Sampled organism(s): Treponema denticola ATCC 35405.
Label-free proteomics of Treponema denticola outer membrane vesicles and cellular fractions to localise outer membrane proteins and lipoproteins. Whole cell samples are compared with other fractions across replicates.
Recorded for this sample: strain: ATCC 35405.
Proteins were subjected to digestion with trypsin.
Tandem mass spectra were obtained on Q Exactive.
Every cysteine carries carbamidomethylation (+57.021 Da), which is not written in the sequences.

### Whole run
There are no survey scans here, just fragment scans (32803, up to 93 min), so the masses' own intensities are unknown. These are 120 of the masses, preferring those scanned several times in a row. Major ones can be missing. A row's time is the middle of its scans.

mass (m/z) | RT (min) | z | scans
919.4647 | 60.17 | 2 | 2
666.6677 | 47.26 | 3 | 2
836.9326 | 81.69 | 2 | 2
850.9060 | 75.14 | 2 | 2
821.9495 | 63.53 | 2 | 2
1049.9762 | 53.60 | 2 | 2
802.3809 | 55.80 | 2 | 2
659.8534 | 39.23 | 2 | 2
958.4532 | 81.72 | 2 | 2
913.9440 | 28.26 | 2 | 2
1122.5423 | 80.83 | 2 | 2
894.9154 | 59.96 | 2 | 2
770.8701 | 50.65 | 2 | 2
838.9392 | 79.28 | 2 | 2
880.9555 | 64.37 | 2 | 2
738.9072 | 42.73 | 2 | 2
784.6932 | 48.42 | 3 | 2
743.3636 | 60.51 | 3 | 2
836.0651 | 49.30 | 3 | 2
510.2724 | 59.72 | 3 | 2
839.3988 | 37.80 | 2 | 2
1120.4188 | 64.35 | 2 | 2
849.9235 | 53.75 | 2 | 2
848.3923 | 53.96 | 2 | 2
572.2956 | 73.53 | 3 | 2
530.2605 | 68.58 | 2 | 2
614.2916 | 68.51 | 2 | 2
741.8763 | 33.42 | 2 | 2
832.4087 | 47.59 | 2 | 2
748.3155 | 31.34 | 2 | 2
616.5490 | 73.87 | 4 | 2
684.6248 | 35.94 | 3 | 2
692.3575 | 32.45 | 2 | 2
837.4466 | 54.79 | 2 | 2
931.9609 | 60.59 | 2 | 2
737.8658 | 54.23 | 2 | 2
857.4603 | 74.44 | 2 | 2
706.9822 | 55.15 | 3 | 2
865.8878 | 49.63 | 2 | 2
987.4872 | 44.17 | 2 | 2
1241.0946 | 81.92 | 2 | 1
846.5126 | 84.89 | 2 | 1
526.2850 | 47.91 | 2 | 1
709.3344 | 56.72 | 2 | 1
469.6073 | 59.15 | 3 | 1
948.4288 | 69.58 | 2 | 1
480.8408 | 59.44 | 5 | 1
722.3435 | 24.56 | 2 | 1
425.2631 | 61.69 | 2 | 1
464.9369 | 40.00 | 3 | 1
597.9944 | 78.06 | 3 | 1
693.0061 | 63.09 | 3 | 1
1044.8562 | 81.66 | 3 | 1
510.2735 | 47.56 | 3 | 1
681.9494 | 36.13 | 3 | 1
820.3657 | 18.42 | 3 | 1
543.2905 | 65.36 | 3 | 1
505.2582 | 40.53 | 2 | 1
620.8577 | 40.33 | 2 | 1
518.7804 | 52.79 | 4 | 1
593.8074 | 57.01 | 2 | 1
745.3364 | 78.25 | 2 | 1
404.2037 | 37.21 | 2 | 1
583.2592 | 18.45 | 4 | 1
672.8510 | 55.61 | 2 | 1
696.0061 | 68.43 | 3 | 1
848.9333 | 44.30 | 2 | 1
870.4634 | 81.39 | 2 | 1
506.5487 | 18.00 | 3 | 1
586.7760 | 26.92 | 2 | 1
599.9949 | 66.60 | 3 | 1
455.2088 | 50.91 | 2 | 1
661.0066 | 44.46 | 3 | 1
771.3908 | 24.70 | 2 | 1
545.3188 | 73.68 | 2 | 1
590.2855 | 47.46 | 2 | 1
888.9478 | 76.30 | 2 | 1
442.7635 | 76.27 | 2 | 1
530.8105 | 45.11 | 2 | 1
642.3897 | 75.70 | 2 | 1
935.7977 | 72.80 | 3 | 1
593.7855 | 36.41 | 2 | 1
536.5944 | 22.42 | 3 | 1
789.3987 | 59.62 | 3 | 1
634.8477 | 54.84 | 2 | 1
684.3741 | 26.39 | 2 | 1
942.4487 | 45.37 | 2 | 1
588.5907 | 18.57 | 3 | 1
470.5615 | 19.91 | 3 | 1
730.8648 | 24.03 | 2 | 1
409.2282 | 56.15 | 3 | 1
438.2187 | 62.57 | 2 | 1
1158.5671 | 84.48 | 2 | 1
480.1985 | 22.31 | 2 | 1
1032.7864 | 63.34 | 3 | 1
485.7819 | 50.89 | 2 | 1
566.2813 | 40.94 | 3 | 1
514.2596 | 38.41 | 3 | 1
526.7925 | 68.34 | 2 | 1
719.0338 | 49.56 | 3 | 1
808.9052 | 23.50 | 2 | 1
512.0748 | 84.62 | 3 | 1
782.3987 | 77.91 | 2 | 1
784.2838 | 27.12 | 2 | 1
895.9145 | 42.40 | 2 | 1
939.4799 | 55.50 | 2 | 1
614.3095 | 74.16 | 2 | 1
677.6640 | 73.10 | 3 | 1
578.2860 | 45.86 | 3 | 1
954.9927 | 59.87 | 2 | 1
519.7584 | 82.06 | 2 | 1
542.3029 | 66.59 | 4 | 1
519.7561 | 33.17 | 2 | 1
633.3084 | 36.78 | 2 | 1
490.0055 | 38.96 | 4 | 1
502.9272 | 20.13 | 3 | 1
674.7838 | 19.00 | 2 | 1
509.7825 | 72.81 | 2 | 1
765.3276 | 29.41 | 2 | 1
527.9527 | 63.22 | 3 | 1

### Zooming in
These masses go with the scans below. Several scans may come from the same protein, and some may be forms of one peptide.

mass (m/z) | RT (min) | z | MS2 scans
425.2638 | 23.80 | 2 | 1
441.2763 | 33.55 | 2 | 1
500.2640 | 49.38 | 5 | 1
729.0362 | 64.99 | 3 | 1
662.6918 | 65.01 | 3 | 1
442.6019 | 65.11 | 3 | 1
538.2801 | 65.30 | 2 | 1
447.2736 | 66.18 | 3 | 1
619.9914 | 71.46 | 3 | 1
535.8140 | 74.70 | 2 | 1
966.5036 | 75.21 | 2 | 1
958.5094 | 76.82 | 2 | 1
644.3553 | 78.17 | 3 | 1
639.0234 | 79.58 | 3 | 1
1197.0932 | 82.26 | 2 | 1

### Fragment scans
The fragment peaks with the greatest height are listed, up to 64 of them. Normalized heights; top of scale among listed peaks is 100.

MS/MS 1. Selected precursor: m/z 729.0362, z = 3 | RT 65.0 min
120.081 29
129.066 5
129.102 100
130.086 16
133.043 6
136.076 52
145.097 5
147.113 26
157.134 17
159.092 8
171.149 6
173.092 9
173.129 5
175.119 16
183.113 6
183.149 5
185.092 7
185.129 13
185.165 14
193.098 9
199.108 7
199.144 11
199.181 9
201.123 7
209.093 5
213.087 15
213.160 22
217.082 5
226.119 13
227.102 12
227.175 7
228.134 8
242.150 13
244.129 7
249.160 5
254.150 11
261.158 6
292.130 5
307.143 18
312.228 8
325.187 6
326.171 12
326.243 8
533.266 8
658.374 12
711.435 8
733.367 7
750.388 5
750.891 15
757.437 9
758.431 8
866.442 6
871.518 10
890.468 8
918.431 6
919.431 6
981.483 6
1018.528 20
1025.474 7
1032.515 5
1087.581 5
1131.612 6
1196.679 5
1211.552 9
Ions assigned: {"y1": 147.113, "y3": 261.158, "y6": 533.266, "y9": 866.442, "y14++": 750.891, "b2": 129.066, "y1-H2O": 129.102, "y1-NH3": 130.086, "y3-NH3": 244.129, "PLN internal": 325.187, "imm(F)": 120.081, "imm(Y)": 136.076}
Interpretation: AGNSNIKFPLNYGYINTGGGK, 0.55
Protein: Uncharacterized protein (TDE_0964, Q73P35), if the peptide is right

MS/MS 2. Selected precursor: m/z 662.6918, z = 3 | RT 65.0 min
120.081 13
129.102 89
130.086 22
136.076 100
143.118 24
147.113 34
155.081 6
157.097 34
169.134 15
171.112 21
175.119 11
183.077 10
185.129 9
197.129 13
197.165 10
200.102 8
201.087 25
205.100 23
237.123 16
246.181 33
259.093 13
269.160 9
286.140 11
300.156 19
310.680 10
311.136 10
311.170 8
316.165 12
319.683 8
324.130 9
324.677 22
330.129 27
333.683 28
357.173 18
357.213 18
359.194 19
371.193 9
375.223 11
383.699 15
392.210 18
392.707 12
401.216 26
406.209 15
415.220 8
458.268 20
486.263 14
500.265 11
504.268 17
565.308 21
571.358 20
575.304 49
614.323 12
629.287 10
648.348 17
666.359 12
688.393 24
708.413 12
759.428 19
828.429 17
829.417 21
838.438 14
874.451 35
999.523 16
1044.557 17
Ions assigned: {"y1": 147.113, "y2": 246.181, "y3": 375.223, "y4": 504.268, "y5": 575.304, "y6": 688.393, "y7": 759.428, "y8": 874.451, "y10": 1044.557, "b5": 565.308, "b6": 666.359, "b6++": 333.683, "b7": 829.417, "b7++": 415.220, "b9": 999.523, "b9++": 500.265, "b11++": 614.323, "y1-H2O": 129.102, "y1-NH3": 130.086, "y3-H2O": 357.213, "y4-H2O": 486.263, "b6-H2O": 648.348, "b6-H2O++": 324.677, "b7-H2O++": 406.209, "LG-CO internal": 143.118, "LG internal": 171.112, "AE-H2O internal": 183.077, "AI internal": 185.129, "AE internal": 201.087, "EE internal": 259.093, "GID internal": 286.140, "IEG internal": 300.156, "EGH internal": 324.130, "AEE internal": 330.129, "DAIA internal": 371.193, "imm(Y)": 136.076}
Interpretation: KIEGHTYLGIDAIAEEVK, 0.99
Protein: Pyruvate, phosphate dikinase (TDE_0844, Q73PF5)

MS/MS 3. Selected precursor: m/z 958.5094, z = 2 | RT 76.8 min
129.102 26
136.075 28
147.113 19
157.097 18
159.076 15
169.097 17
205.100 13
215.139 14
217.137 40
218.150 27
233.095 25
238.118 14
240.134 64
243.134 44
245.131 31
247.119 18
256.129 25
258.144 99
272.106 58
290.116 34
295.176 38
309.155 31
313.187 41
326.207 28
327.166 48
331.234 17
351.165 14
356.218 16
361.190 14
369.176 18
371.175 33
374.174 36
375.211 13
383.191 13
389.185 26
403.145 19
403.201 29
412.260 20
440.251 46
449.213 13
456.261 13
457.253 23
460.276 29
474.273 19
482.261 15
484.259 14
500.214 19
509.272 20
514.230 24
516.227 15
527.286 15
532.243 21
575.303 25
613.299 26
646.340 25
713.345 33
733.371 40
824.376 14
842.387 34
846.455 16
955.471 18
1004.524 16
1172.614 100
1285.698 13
Ions assigned: {"y1": 147.113, "y2": 218.150, "y3": 331.234, "y4": 460.276, "y5": 575.303, "y6": 646.340, "y7": 733.371, "y8": 846.455, "y10": 1004.524, "y12": 1172.614, "y13": 1285.698, "b2": 157.097, "b3": 258.144, "b4": 389.185, "b3-H2O": 240.134, "b4-H2O": 371.175, "b5-H2O": 484.259, "b6-H2O": 613.299, "a2": 129.102, "a4": 361.190, "PAS-H2O internal": 238.118, "PAS internal": 256.129, "GTM-H2O internal": 272.106, "GTM internal": 290.116, "PASA internal": 327.166, "IEL internal": 356.218, "MIE internal": 374.174, "SADE internal": 403.145, "GTMI internal": 403.201, "PASAL internal": 440.251}
Interpretation: VGTMIELPASALSADEIAK, 0.99
Protein: Pyruvate, phosphate dikinase (TDE_0844, Q73PF5)

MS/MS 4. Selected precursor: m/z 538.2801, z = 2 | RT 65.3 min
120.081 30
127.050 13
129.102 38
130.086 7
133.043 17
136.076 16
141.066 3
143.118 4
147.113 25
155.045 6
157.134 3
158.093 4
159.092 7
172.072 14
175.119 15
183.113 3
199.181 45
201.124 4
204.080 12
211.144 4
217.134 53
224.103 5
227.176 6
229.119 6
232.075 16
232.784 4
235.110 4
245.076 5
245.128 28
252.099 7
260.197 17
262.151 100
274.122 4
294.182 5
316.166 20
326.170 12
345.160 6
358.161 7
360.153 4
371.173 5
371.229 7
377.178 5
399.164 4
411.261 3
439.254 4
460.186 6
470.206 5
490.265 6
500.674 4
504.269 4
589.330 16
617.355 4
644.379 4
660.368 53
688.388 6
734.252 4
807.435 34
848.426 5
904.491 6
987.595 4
Ions assigned: {"y1": 175.119, "y2": 262.151, "y3": 377.178, "y4": 490.265, "y5": 589.330, "y6": 660.368, "y7": 807.435, "y8": 904.491, "b2": 172.072, "y1-NH3": 158.093, "y2-NH3": 245.128, "y3-NH3": 360.153, "b2-NH3": 155.045, "b3-NH3": 252.099, "b4-NH3": 399.164, "b5-NH3": 470.206, "LD-CO internal": 201.124, "LD internal": 229.119, "PFA internal": 316.166, "imm(F)": 120.081}
Interpretation: GNPFAVLDSR, 0.99
Protein: Pyruvate, phosphate dikinase (TDE_0844, Q73PF5)

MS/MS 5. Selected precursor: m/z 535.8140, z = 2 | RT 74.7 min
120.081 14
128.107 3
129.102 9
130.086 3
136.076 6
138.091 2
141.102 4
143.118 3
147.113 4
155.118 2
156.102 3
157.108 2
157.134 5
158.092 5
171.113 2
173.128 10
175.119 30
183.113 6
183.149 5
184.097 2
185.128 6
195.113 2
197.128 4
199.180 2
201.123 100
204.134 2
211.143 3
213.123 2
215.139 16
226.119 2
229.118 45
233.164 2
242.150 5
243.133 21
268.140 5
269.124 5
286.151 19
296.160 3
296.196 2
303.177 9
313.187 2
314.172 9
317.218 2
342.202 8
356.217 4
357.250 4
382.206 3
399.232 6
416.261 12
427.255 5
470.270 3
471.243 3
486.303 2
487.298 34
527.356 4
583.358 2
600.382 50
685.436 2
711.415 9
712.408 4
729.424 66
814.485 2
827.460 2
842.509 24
Ions assigned: {"y1": 175.119, "y2": 303.177, "y3": 416.261, "y4": 487.298, "y5": 600.382, "y6": 729.424, "y7": 842.509, "b2": 229.118, "b3": 342.202, "b4": 471.243, "y1-H2O": 157.108, "y1-NH3": 158.092, "y2-NH3": 286.151, "y3-NH3": 399.232, "y4-NH3": 470.270, "y5-NH3": 583.358, "y6-H2O": 711.415, "a2": 201.123, "IA-CO internal": 157.134, "IA internal": 185.128, "IE-CO internal": 215.139, "IQ internal": 242.150, "IE internal": 243.133, "EIA-H2O internal": 296.160, "AIQ internal": 313.187, "EIA internal": 314.172, "LIE internal": 356.217, "IEIA internal": 427.255}
Interpretation: DLIEIAIQR, 0.99
Protein: Pyruvate, phosphate dikinase (TDE_0844, Q73PF5)

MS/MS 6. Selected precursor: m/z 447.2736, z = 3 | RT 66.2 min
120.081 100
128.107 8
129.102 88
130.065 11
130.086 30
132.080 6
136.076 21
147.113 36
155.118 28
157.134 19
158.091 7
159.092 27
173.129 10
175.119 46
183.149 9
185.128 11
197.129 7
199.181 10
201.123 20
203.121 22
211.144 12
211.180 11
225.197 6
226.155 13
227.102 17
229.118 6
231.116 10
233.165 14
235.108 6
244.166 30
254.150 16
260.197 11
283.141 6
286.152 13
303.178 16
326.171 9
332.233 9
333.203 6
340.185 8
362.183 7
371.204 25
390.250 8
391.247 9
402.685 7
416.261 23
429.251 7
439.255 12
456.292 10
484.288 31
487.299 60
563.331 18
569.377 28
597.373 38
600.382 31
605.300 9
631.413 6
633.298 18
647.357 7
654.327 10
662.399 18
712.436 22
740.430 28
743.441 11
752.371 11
Relative to scan 5, this peptide measures about 269.19 Da heavier. Shared peaks include scan 5's y1, y2, y3, y4 and y5. Moved by the same mass: scan 5's b4 to 740.430 (b6 here).
Ions assigned: {"y1": 175.119, "y2": 303.178, "y3": 416.261, "y4": 487.299, "y5": 600.382, "y6": 743.441, "b3": 371.204, "b4": 484.288, "b5": 597.373, "b6": 740.430, "y1-NH3": 158.091, "y2-NH3": 286.152, "b2-NH3++": 120.081, "a4": 456.292, "a5": 569.377, "a6": 712.436}
Interpretation: VRDLIE[+14.0157]IAIQR, 0.90
Protein: Pyruvate, phosphate dikinase (TDE_0844, Q73PF5)

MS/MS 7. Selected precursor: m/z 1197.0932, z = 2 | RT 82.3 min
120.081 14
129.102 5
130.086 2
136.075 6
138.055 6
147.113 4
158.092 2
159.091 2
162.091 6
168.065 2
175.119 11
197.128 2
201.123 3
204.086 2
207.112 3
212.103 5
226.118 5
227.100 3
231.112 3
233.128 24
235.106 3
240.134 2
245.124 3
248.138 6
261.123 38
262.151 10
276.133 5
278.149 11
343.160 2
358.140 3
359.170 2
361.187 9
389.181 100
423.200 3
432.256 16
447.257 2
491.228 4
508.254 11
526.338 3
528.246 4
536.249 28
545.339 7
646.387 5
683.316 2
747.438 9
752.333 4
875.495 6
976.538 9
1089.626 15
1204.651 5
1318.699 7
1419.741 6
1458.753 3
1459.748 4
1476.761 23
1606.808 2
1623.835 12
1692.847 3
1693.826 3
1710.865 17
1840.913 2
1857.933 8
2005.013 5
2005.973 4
Ions assigned: {"y1": 175.119, "y2": 262.151, "y4": 432.256, "y5": 545.339, "y6": 646.387, "y7": 747.438, "y8": 875.495, "y9": 976.538, "y10": 1089.626, "y11": 1204.651, "y12": 1318.699, "y13": 1419.741, "y14": 1476.761, "y15": 1623.835, "y16": 1710.865, "y17": 1857.933, "y18": 2005.013, "b2": 261.123, "b3": 389.181, "b4": 536.249, "b5": 683.316, "y1-NH3": 158.092, "y2-NH3": 245.124, "y14-H2O": 1458.753, "y14-NH3": 1459.748, "y15-NH3": 1606.808, "y16-H2O": 1692.847, "y16-NH3": 1693.826, "y17-NH3": 1840.913, "b6-H2O": 752.333, "a1": 162.091, "a2": 233.128, "a3": 361.187, "a4": 508.254, "LS internal": 201.123, "FS-CO internal": 207.112, "FS internal": 235.106, "QF-CO internal": 248.138, "QF internal": 276.133, "NDL internal": 343.160, "QFF internal": 423.200, "imm(F)": 120.081, "imm(Y)": 136.075}
Interpretation: [+26.0157]-YAQFFSFGTNDLTQTTLGLSR, 0.85
Protein: Pyruvate, phosphate dikinase (TDE_0844, Q73PF5)

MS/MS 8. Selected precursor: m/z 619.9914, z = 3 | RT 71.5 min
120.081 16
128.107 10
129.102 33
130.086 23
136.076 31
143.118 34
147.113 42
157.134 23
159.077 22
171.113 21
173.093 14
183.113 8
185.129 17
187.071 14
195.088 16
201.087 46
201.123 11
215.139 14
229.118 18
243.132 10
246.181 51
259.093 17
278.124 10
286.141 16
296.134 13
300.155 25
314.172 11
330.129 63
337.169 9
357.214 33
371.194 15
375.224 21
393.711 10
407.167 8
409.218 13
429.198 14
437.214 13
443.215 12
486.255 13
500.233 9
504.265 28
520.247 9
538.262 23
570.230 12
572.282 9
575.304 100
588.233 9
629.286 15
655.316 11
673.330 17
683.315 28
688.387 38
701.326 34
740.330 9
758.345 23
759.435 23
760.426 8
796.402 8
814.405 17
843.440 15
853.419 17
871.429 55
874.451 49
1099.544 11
Relative to scan 2, this peptide measures about 128.10 Da lighter. Recurring here: scan 2's y1, y2, y3, y4, y5, y6 and y8. Shifted by that mass: that scan's b5 to 437.214 (b4 here), b6 to 538.262 (b5 here), b7 to 701.326 (b6 here), b9 to 871.429 (b8 here).
Ions assigned: {"y1": 147.113, "y2": 246.181, "y3": 375.224, "y4": 504.265, "y5": 575.304, "y6": 688.387, "y8": 874.451, "b2": 243.132, "b3": 300.155, "b4": 437.214, "b5": 538.262, "b6": 701.326, "b7": 814.405, "b8": 871.429, "b10": 1099.544, "y1-H2O": 129.102, "y1-NH3": 130.086, "y3-H2O": 357.214, "y4-H2O": 486.255, "b5-H2O": 520.247, "b6-H2O": 683.315, "b7-H2O": 796.402, "b8-H2O": 853.419, "a2": 215.139, "a4": 409.218, "a6": 673.330, "a8": 843.440, "LG-CO internal": 143.118, "AI-CO internal": 157.134, "EG-CO internal": 159.077, "LG internal": 171.113, "AE-CO internal": 173.093, "AI internal": 185.129, "EG internal": 187.071, "GH internal": 195.088, "AE internal": 201.087, "ID-CO internal": 201.123, "ID internal": 229.118, "EE internal": 259.093, "GHT-H2O internal": 278.124, "GID internal": 286.141, "GHT internal": 296.134, "IAE internal": 314.172, "AEE internal": 330.129, "DAIA internal": 371.194, "AEEV internal": 429.198, "IAEE internal": 443.215, "imm(Y)": 136.076}
Interpretation: IEGHTYLGIDAIAEEVK, 0.99
Protein: Pyruvate, phosphate dikinase (TDE_0844, Q73PF5)

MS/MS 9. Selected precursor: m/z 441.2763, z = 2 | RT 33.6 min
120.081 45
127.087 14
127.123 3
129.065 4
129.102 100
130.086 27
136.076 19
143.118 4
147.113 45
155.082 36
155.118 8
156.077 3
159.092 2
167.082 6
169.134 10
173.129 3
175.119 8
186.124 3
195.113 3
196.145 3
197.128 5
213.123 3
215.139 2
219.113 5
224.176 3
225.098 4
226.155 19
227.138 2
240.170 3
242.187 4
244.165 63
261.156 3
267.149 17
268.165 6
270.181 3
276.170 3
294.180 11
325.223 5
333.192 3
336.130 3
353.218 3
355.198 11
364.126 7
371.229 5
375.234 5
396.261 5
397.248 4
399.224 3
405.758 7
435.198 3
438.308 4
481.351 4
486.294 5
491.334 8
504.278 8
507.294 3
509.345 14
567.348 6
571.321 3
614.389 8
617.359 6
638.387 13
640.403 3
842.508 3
Ions assigned: {"y1": 147.113, "y2": 244.165, "y4": 486.294, "y5": 614.389, "b2": 155.082, "b3": 268.165, "b4": 396.261, "b5": 509.345, "b6": 638.387, "y1-H2O": 129.102, "y1-NH3": 130.086, "y2-H2O": 226.155, "y2-NH3": 227.138, "y3-H2O": 355.198, "b5-H2O": 491.334, "a2": 127.087, "a3": 240.170, "a5": 481.351, "IK internal": 242.187, "KLE-H2O internal": 353.218, "KLE internal": 371.229}
Interpretation: [+26.0157]-AGIKLEPK, 0.50
Protein: Pyruvate, phosphate dikinase (TDE_0844, Q73PF5), if the peptide is right

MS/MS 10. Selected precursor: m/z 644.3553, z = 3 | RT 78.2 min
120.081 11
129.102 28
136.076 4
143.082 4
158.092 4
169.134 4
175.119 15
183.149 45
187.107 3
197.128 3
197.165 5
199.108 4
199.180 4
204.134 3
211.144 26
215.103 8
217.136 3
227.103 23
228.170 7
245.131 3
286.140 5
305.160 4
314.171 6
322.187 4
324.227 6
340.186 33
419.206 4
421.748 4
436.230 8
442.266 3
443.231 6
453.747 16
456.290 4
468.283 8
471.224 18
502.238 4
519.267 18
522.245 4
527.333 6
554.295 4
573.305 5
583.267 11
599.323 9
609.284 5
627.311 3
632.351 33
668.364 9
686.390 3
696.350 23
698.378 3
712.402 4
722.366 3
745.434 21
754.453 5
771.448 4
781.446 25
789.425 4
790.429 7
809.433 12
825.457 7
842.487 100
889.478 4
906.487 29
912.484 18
Ions assigned: {"y1": 175.119, "y2": 322.187, "y3": 436.230, "y4": 583.267, "y5": 696.350, "y6": 809.433, "y7": 906.487, "y7++": 453.747, "y10++": 632.351, "b2": 215.103, "b3": 314.171, "b4": 442.266, "b6": 668.364, "b7": 781.446, "b8": 912.484, "y1-NH3": 158.092, "y2-NH3": 305.160, "y3-NH3": 419.206, "y4-CH4SO": 519.267, "y6-CH4SO": 745.434, "y7-CH4SO": 842.487, "y7-CH4SO++": 421.748, "a2": 187.107, "IPL internal": 324.227, "PEI internal": 340.186, "KPEI internal": 468.283, "PEIM internal": 471.224, "imm(F)": 120.081}
Interpretation: VDVKPEIMIPLIM[+15.9949]NFR, 0.99
Protein: Pyruvate, phosphate dikinase (TDE_0844, Q73PF5)

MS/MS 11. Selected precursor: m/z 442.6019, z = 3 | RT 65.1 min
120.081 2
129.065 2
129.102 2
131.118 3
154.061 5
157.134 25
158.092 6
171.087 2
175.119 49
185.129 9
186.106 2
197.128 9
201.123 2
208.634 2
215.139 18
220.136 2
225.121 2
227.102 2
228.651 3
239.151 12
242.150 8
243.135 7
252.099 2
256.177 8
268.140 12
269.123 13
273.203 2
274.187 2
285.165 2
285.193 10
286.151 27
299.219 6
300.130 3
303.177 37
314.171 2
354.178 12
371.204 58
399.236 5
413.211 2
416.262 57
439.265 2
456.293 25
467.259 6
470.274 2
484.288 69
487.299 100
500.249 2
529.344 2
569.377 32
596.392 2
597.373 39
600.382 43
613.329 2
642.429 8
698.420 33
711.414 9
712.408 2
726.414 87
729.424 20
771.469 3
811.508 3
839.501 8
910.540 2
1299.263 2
Relative to scan 6, this peptide measures about 14.02 Da lighter. Recurring here: scan 6's b3, b4, b5, y1, y2, y3, y4 and y5. Shifted by that mass: scan 6's b6 to 726.414, y6 to 729.424.
Ions assigned: {"y1": 175.119, "y2": 303.177, "y3": 416.262, "y3++": 208.634, "y4": 487.299, "y5": 600.382, "y6": 729.424, "b2": 256.177, "b3": 371.204, "b3++": 186.106, "b4": 484.288, "b5": 597.373, "b6": 726.414, "b7": 839.501, "b8": 910.540, "y1-NH3": 158.092, "y2-H2O": 285.165, "y2-NH3": 286.151, "y3-NH3": 399.236, "y4-NH3": 470.274, "y6-H2O": 711.414, "b2-NH3": 239.151, "b3-NH3": 354.178, "b4-NH3": 467.259, "a4": 456.293, "a5": 569.377, "a6": 698.420, "a7": 811.508, "IA-CO internal": 157.134, "IA internal": 185.129, "IE-CO internal": 215.139, "IQ internal": 242.150, "IE internal": 243.135, "EIA internal": 314.171}
Interpretation: VRDLIEIAIQR, 0.99
Protein: Pyruvate, phosphate dikinase (TDE_0844, Q73PF5)

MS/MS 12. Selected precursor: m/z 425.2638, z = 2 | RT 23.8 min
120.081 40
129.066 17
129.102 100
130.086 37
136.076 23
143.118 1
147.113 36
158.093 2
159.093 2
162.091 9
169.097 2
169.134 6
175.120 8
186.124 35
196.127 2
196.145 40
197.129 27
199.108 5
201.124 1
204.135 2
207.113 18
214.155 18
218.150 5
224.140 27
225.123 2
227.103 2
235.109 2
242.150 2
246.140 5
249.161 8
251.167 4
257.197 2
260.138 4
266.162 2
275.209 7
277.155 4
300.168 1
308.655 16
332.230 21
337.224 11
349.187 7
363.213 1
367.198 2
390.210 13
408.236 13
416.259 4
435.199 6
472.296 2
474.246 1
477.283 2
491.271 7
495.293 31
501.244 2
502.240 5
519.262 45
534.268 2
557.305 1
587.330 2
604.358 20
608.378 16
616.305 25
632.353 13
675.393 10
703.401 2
Ions assigned: {"y1": 147.113, "y2": 275.209, "y3": 332.230, "y4": 495.293, "y5": 608.378, "b2": 242.150, "y1-H2O": 129.102, "y1-NH3": 130.086, "y2-H2O": 257.197, "y4-H2O": 477.283, "b2-H2O": 224.140, "b2-NH3": 225.123, "b3-H2O": 337.224, "b5-H2O": 557.305, "a2": 214.155, "prec-H2O++": 416.259, "YGK internal": 349.187, "imm(Y)": 136.076}
Interpretation: QIIYGKK, 0.99
Protein: Pyruvate, phosphate dikinase (TDE_0844, Q73PF5)

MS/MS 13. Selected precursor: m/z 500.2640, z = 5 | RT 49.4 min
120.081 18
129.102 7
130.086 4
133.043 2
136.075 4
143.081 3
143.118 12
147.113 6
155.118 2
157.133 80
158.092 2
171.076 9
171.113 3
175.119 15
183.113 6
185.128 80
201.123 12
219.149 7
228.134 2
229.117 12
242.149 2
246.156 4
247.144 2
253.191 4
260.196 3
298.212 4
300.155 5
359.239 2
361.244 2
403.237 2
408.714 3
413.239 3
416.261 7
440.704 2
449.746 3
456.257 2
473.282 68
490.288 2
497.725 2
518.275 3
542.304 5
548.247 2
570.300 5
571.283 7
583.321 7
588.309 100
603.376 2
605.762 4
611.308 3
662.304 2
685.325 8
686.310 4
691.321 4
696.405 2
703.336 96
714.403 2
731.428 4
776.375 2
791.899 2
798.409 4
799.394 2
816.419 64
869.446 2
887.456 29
Ions assigned: {"y1": 175.119, "y8++": 449.746, "y9++": 518.275, "y11++": 611.308, "y12++": 691.321, "y14++": 776.375, "b5": 583.321, "b6": 696.405, "y1-NH3": 158.092, "b14-NH3++": 791.899, "imm(C(cam))": 133.043}
Interpretation: LTRPDLHLGLCGEHGARPENVR, 0.90
Protein: Pyruvate, phosphate dikinase (TDE_0844, Q73PF5)

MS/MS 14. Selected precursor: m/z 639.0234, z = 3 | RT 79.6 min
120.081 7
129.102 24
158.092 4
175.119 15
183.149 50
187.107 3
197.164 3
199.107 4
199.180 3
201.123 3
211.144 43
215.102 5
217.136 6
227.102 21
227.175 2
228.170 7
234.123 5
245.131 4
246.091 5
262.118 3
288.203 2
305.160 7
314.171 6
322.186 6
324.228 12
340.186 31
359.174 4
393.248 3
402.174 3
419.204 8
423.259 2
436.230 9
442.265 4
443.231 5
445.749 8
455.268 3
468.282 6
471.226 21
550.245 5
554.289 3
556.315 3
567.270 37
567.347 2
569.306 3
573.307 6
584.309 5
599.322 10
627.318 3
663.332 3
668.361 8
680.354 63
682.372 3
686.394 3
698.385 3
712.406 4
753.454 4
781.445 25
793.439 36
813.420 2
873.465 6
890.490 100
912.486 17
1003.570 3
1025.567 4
Against scan 10, the neutral mass is about 16.00 Da lighter. The peaks in common include that scan's b3, b4, b6, b7, b8, y1, y2 and y3. Moved by the same mass, divided by the ion's charge: scan 10's y4 to 567.270, y5 to 680.354, y6 to 793.439, y7 to 890.490, y7++ to 445.749.
Ions assigned: {"y1": 175.119, "y2": 322.186, "y3": 436.230, "y4": 567.270, "y5": 680.354, "y6": 793.439, "y7": 890.490, "y7++": 445.749, "y8": 1003.570, "b2": 215.102, "b3": 314.171, "b4": 442.265, "b6": 668.361, "b7": 781.445, "b8": 912.486, "b9": 1025.567, "y1-NH3": 158.092, "y2-NH3": 305.160, "y3-NH3": 419.204, "y4-NH3": 550.245, "y5-NH3": 663.332, "y7-NH3": 873.465, "a2": 187.107, "a7": 753.454, "IP-CO internal": 183.149, "PE-CO internal": 199.107, "LI-CO internal": 199.180, "IP internal": 211.144, "IM-CO internal": 217.136, "PE internal": 227.102, "LI internal": 227.175, "VK internal": 228.170, "NF-CO internal": 234.123, "IM internal": 245.131, "MN internal": 246.091, "NF internal": 262.118, "IPL internal": 324.228, "PEI internal": 340.186, "IMN internal": 359.174, "IMIP internal": 455.268, "KPEI internal": 468.282, "PEIM internal": 471.226, "PEIMI internal": 584.309, "imm(F)": 120.081}
Interpretation: VDVKPEIMIPLIMNFR, 0.99
Protein: Pyruvate, phosphate dikinase (TDE_0844, Q73PF5)

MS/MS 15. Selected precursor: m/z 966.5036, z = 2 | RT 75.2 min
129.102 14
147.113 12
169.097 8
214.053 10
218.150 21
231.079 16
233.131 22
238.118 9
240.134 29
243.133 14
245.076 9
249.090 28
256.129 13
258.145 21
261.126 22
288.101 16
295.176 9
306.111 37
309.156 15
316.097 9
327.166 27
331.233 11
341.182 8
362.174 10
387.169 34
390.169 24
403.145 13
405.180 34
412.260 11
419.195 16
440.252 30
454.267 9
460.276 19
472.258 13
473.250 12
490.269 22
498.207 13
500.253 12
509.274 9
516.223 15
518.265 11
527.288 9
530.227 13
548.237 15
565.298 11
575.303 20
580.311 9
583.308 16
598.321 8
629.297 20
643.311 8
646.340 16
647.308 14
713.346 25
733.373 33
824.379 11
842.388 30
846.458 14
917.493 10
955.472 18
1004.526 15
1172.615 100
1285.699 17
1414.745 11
Relative to scan 3, the neutral mass is about 15.99 Da heavier. Recurring here: that scan's y4, y5, y6, y7, y8, y10, y12 and y13. Moved by the same mass: that scan's b4 to 405.180.
Ions assigned: {"y1": 147.113, "y2": 218.150, "y3": 331.233, "y4": 460.276, "y5": 575.303, "y6": 646.340, "y7": 733.373, "y8": 846.458, "y9": 917.493, "y10": 1004.526, "y12": 1172.615, "y13": 1285.699, "y14": 1414.745, "b3": 258.145, "b4": 405.180, "b5": 518.265, "b6": 647.308, "b3-H2O": 240.134, "b4-CH4SO": 341.182, "b4-H2O": 387.169, "b5-CH4SO": 454.267, "b5-H2O": 500.253, "b6-CH4SO": 583.308, "b6-H2O": 629.297, "a2": 129.102, "a5": 490.269, "PA internal": 169.097, "TM[+15.9949]-H2O internal": 231.079, "M[+15.9949]I-CO internal": 233.131, "PAS-H2O internal": 238.118, "IE internal": 243.133, "DE internal": 245.076, "TM[+15.9949] internal": 249.090, "PAS internal": 256.129, "M[+15.9949]I internal": 261.126, "GTM[+15.9949]-H2O internal": 288.101, "GTM[+15.9949] internal": 306.111, "PASA internal": 327.166, "TM[+15.9949]I internal": 362.174, "M[+15.9949]IE internal": 390.169, "SADE internal": 403.145, "GTM[+15.9949]I internal": 419.195, "PASAL internal": 440.252}
Interpretation: VGTM[+15.9949]IELPASALSADEIAK, 0.99
Protein: Pyruvate, phosphate dikinase (TDE_0844, Q73PF5)

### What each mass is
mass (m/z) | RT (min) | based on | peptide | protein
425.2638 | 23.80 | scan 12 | QIIYGKK | Pyruvate, phosphate dikinase (Q73PF5)
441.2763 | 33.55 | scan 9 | [+26.0157]-AGIKLEPK (uncertain) | Pyruvate, phosphate dikinase (Q73PF5), if the peptide is right
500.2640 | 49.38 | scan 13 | LTRPDLHLGLCGEHGARPENVR | Pyruvate, phosphate dikinase (Q73PF5)
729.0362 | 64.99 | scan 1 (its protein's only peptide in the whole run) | AGNSNIKFPLNYGYINTGGGK (uncertain) | Uncharacterized protein (Q73P35), if the peptide is right (rests on one peptide)
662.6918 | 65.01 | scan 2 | KIEGHTYLGIDAIAEEVK | Pyruvate, phosphate dikinase (Q73PF5)
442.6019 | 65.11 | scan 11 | VRDLIEIAIQR | Pyruvate, phosphate dikinase (Q73PF5)
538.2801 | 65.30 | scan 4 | GNPFAVLDSR | Pyruvate, phosphate dikinase (Q73PF5)
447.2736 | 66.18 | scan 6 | VRDLIE[+14.0157]IAIQR | Pyruvate, phosphate dikinase (Q73PF5)
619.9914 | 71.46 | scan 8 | IEGHTYLGIDAIAEEVK | Pyruvate, phosphate dikinase (Q73PF5)
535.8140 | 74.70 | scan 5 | DLIEIAIQR | Pyruvate, phosphate dikinase (Q73PF5)
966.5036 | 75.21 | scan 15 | VGTM[+15.9949]IELPASALSADEIAK | Pyruvate, phosphate dikinase (Q73PF5)
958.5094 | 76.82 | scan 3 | VGTMIELPASALSADEIAK | Pyruvate, phosphate dikinase (Q73PF5)
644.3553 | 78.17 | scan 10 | VDVKPEIMIPLIM[+15.9949]NFR | Pyruvate, phosphate dikinase (Q73PF5)
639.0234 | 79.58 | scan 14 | VDVKPEIMIPLIMNFR | Pyruvate, phosphate dikinase (Q73PF5)
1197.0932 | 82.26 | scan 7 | [+26.0157]-YAQFFSFGTNDLTQTTLGLSR | Pyruvate, phosphate dikinase (Q73PF5)

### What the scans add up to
- Scans 2, 3, 4, 5, 6, 7, 8, 10, 11, 12, 13, 14 and 15: 10 peptides of Pyruvate, phosphate dikinase (TDE_0844, Q73PF5). These scans cover residues 690-705, 709-732, 744-783, 801-821 and 824-845 of its 935 residues. Scan 9 may belong here too.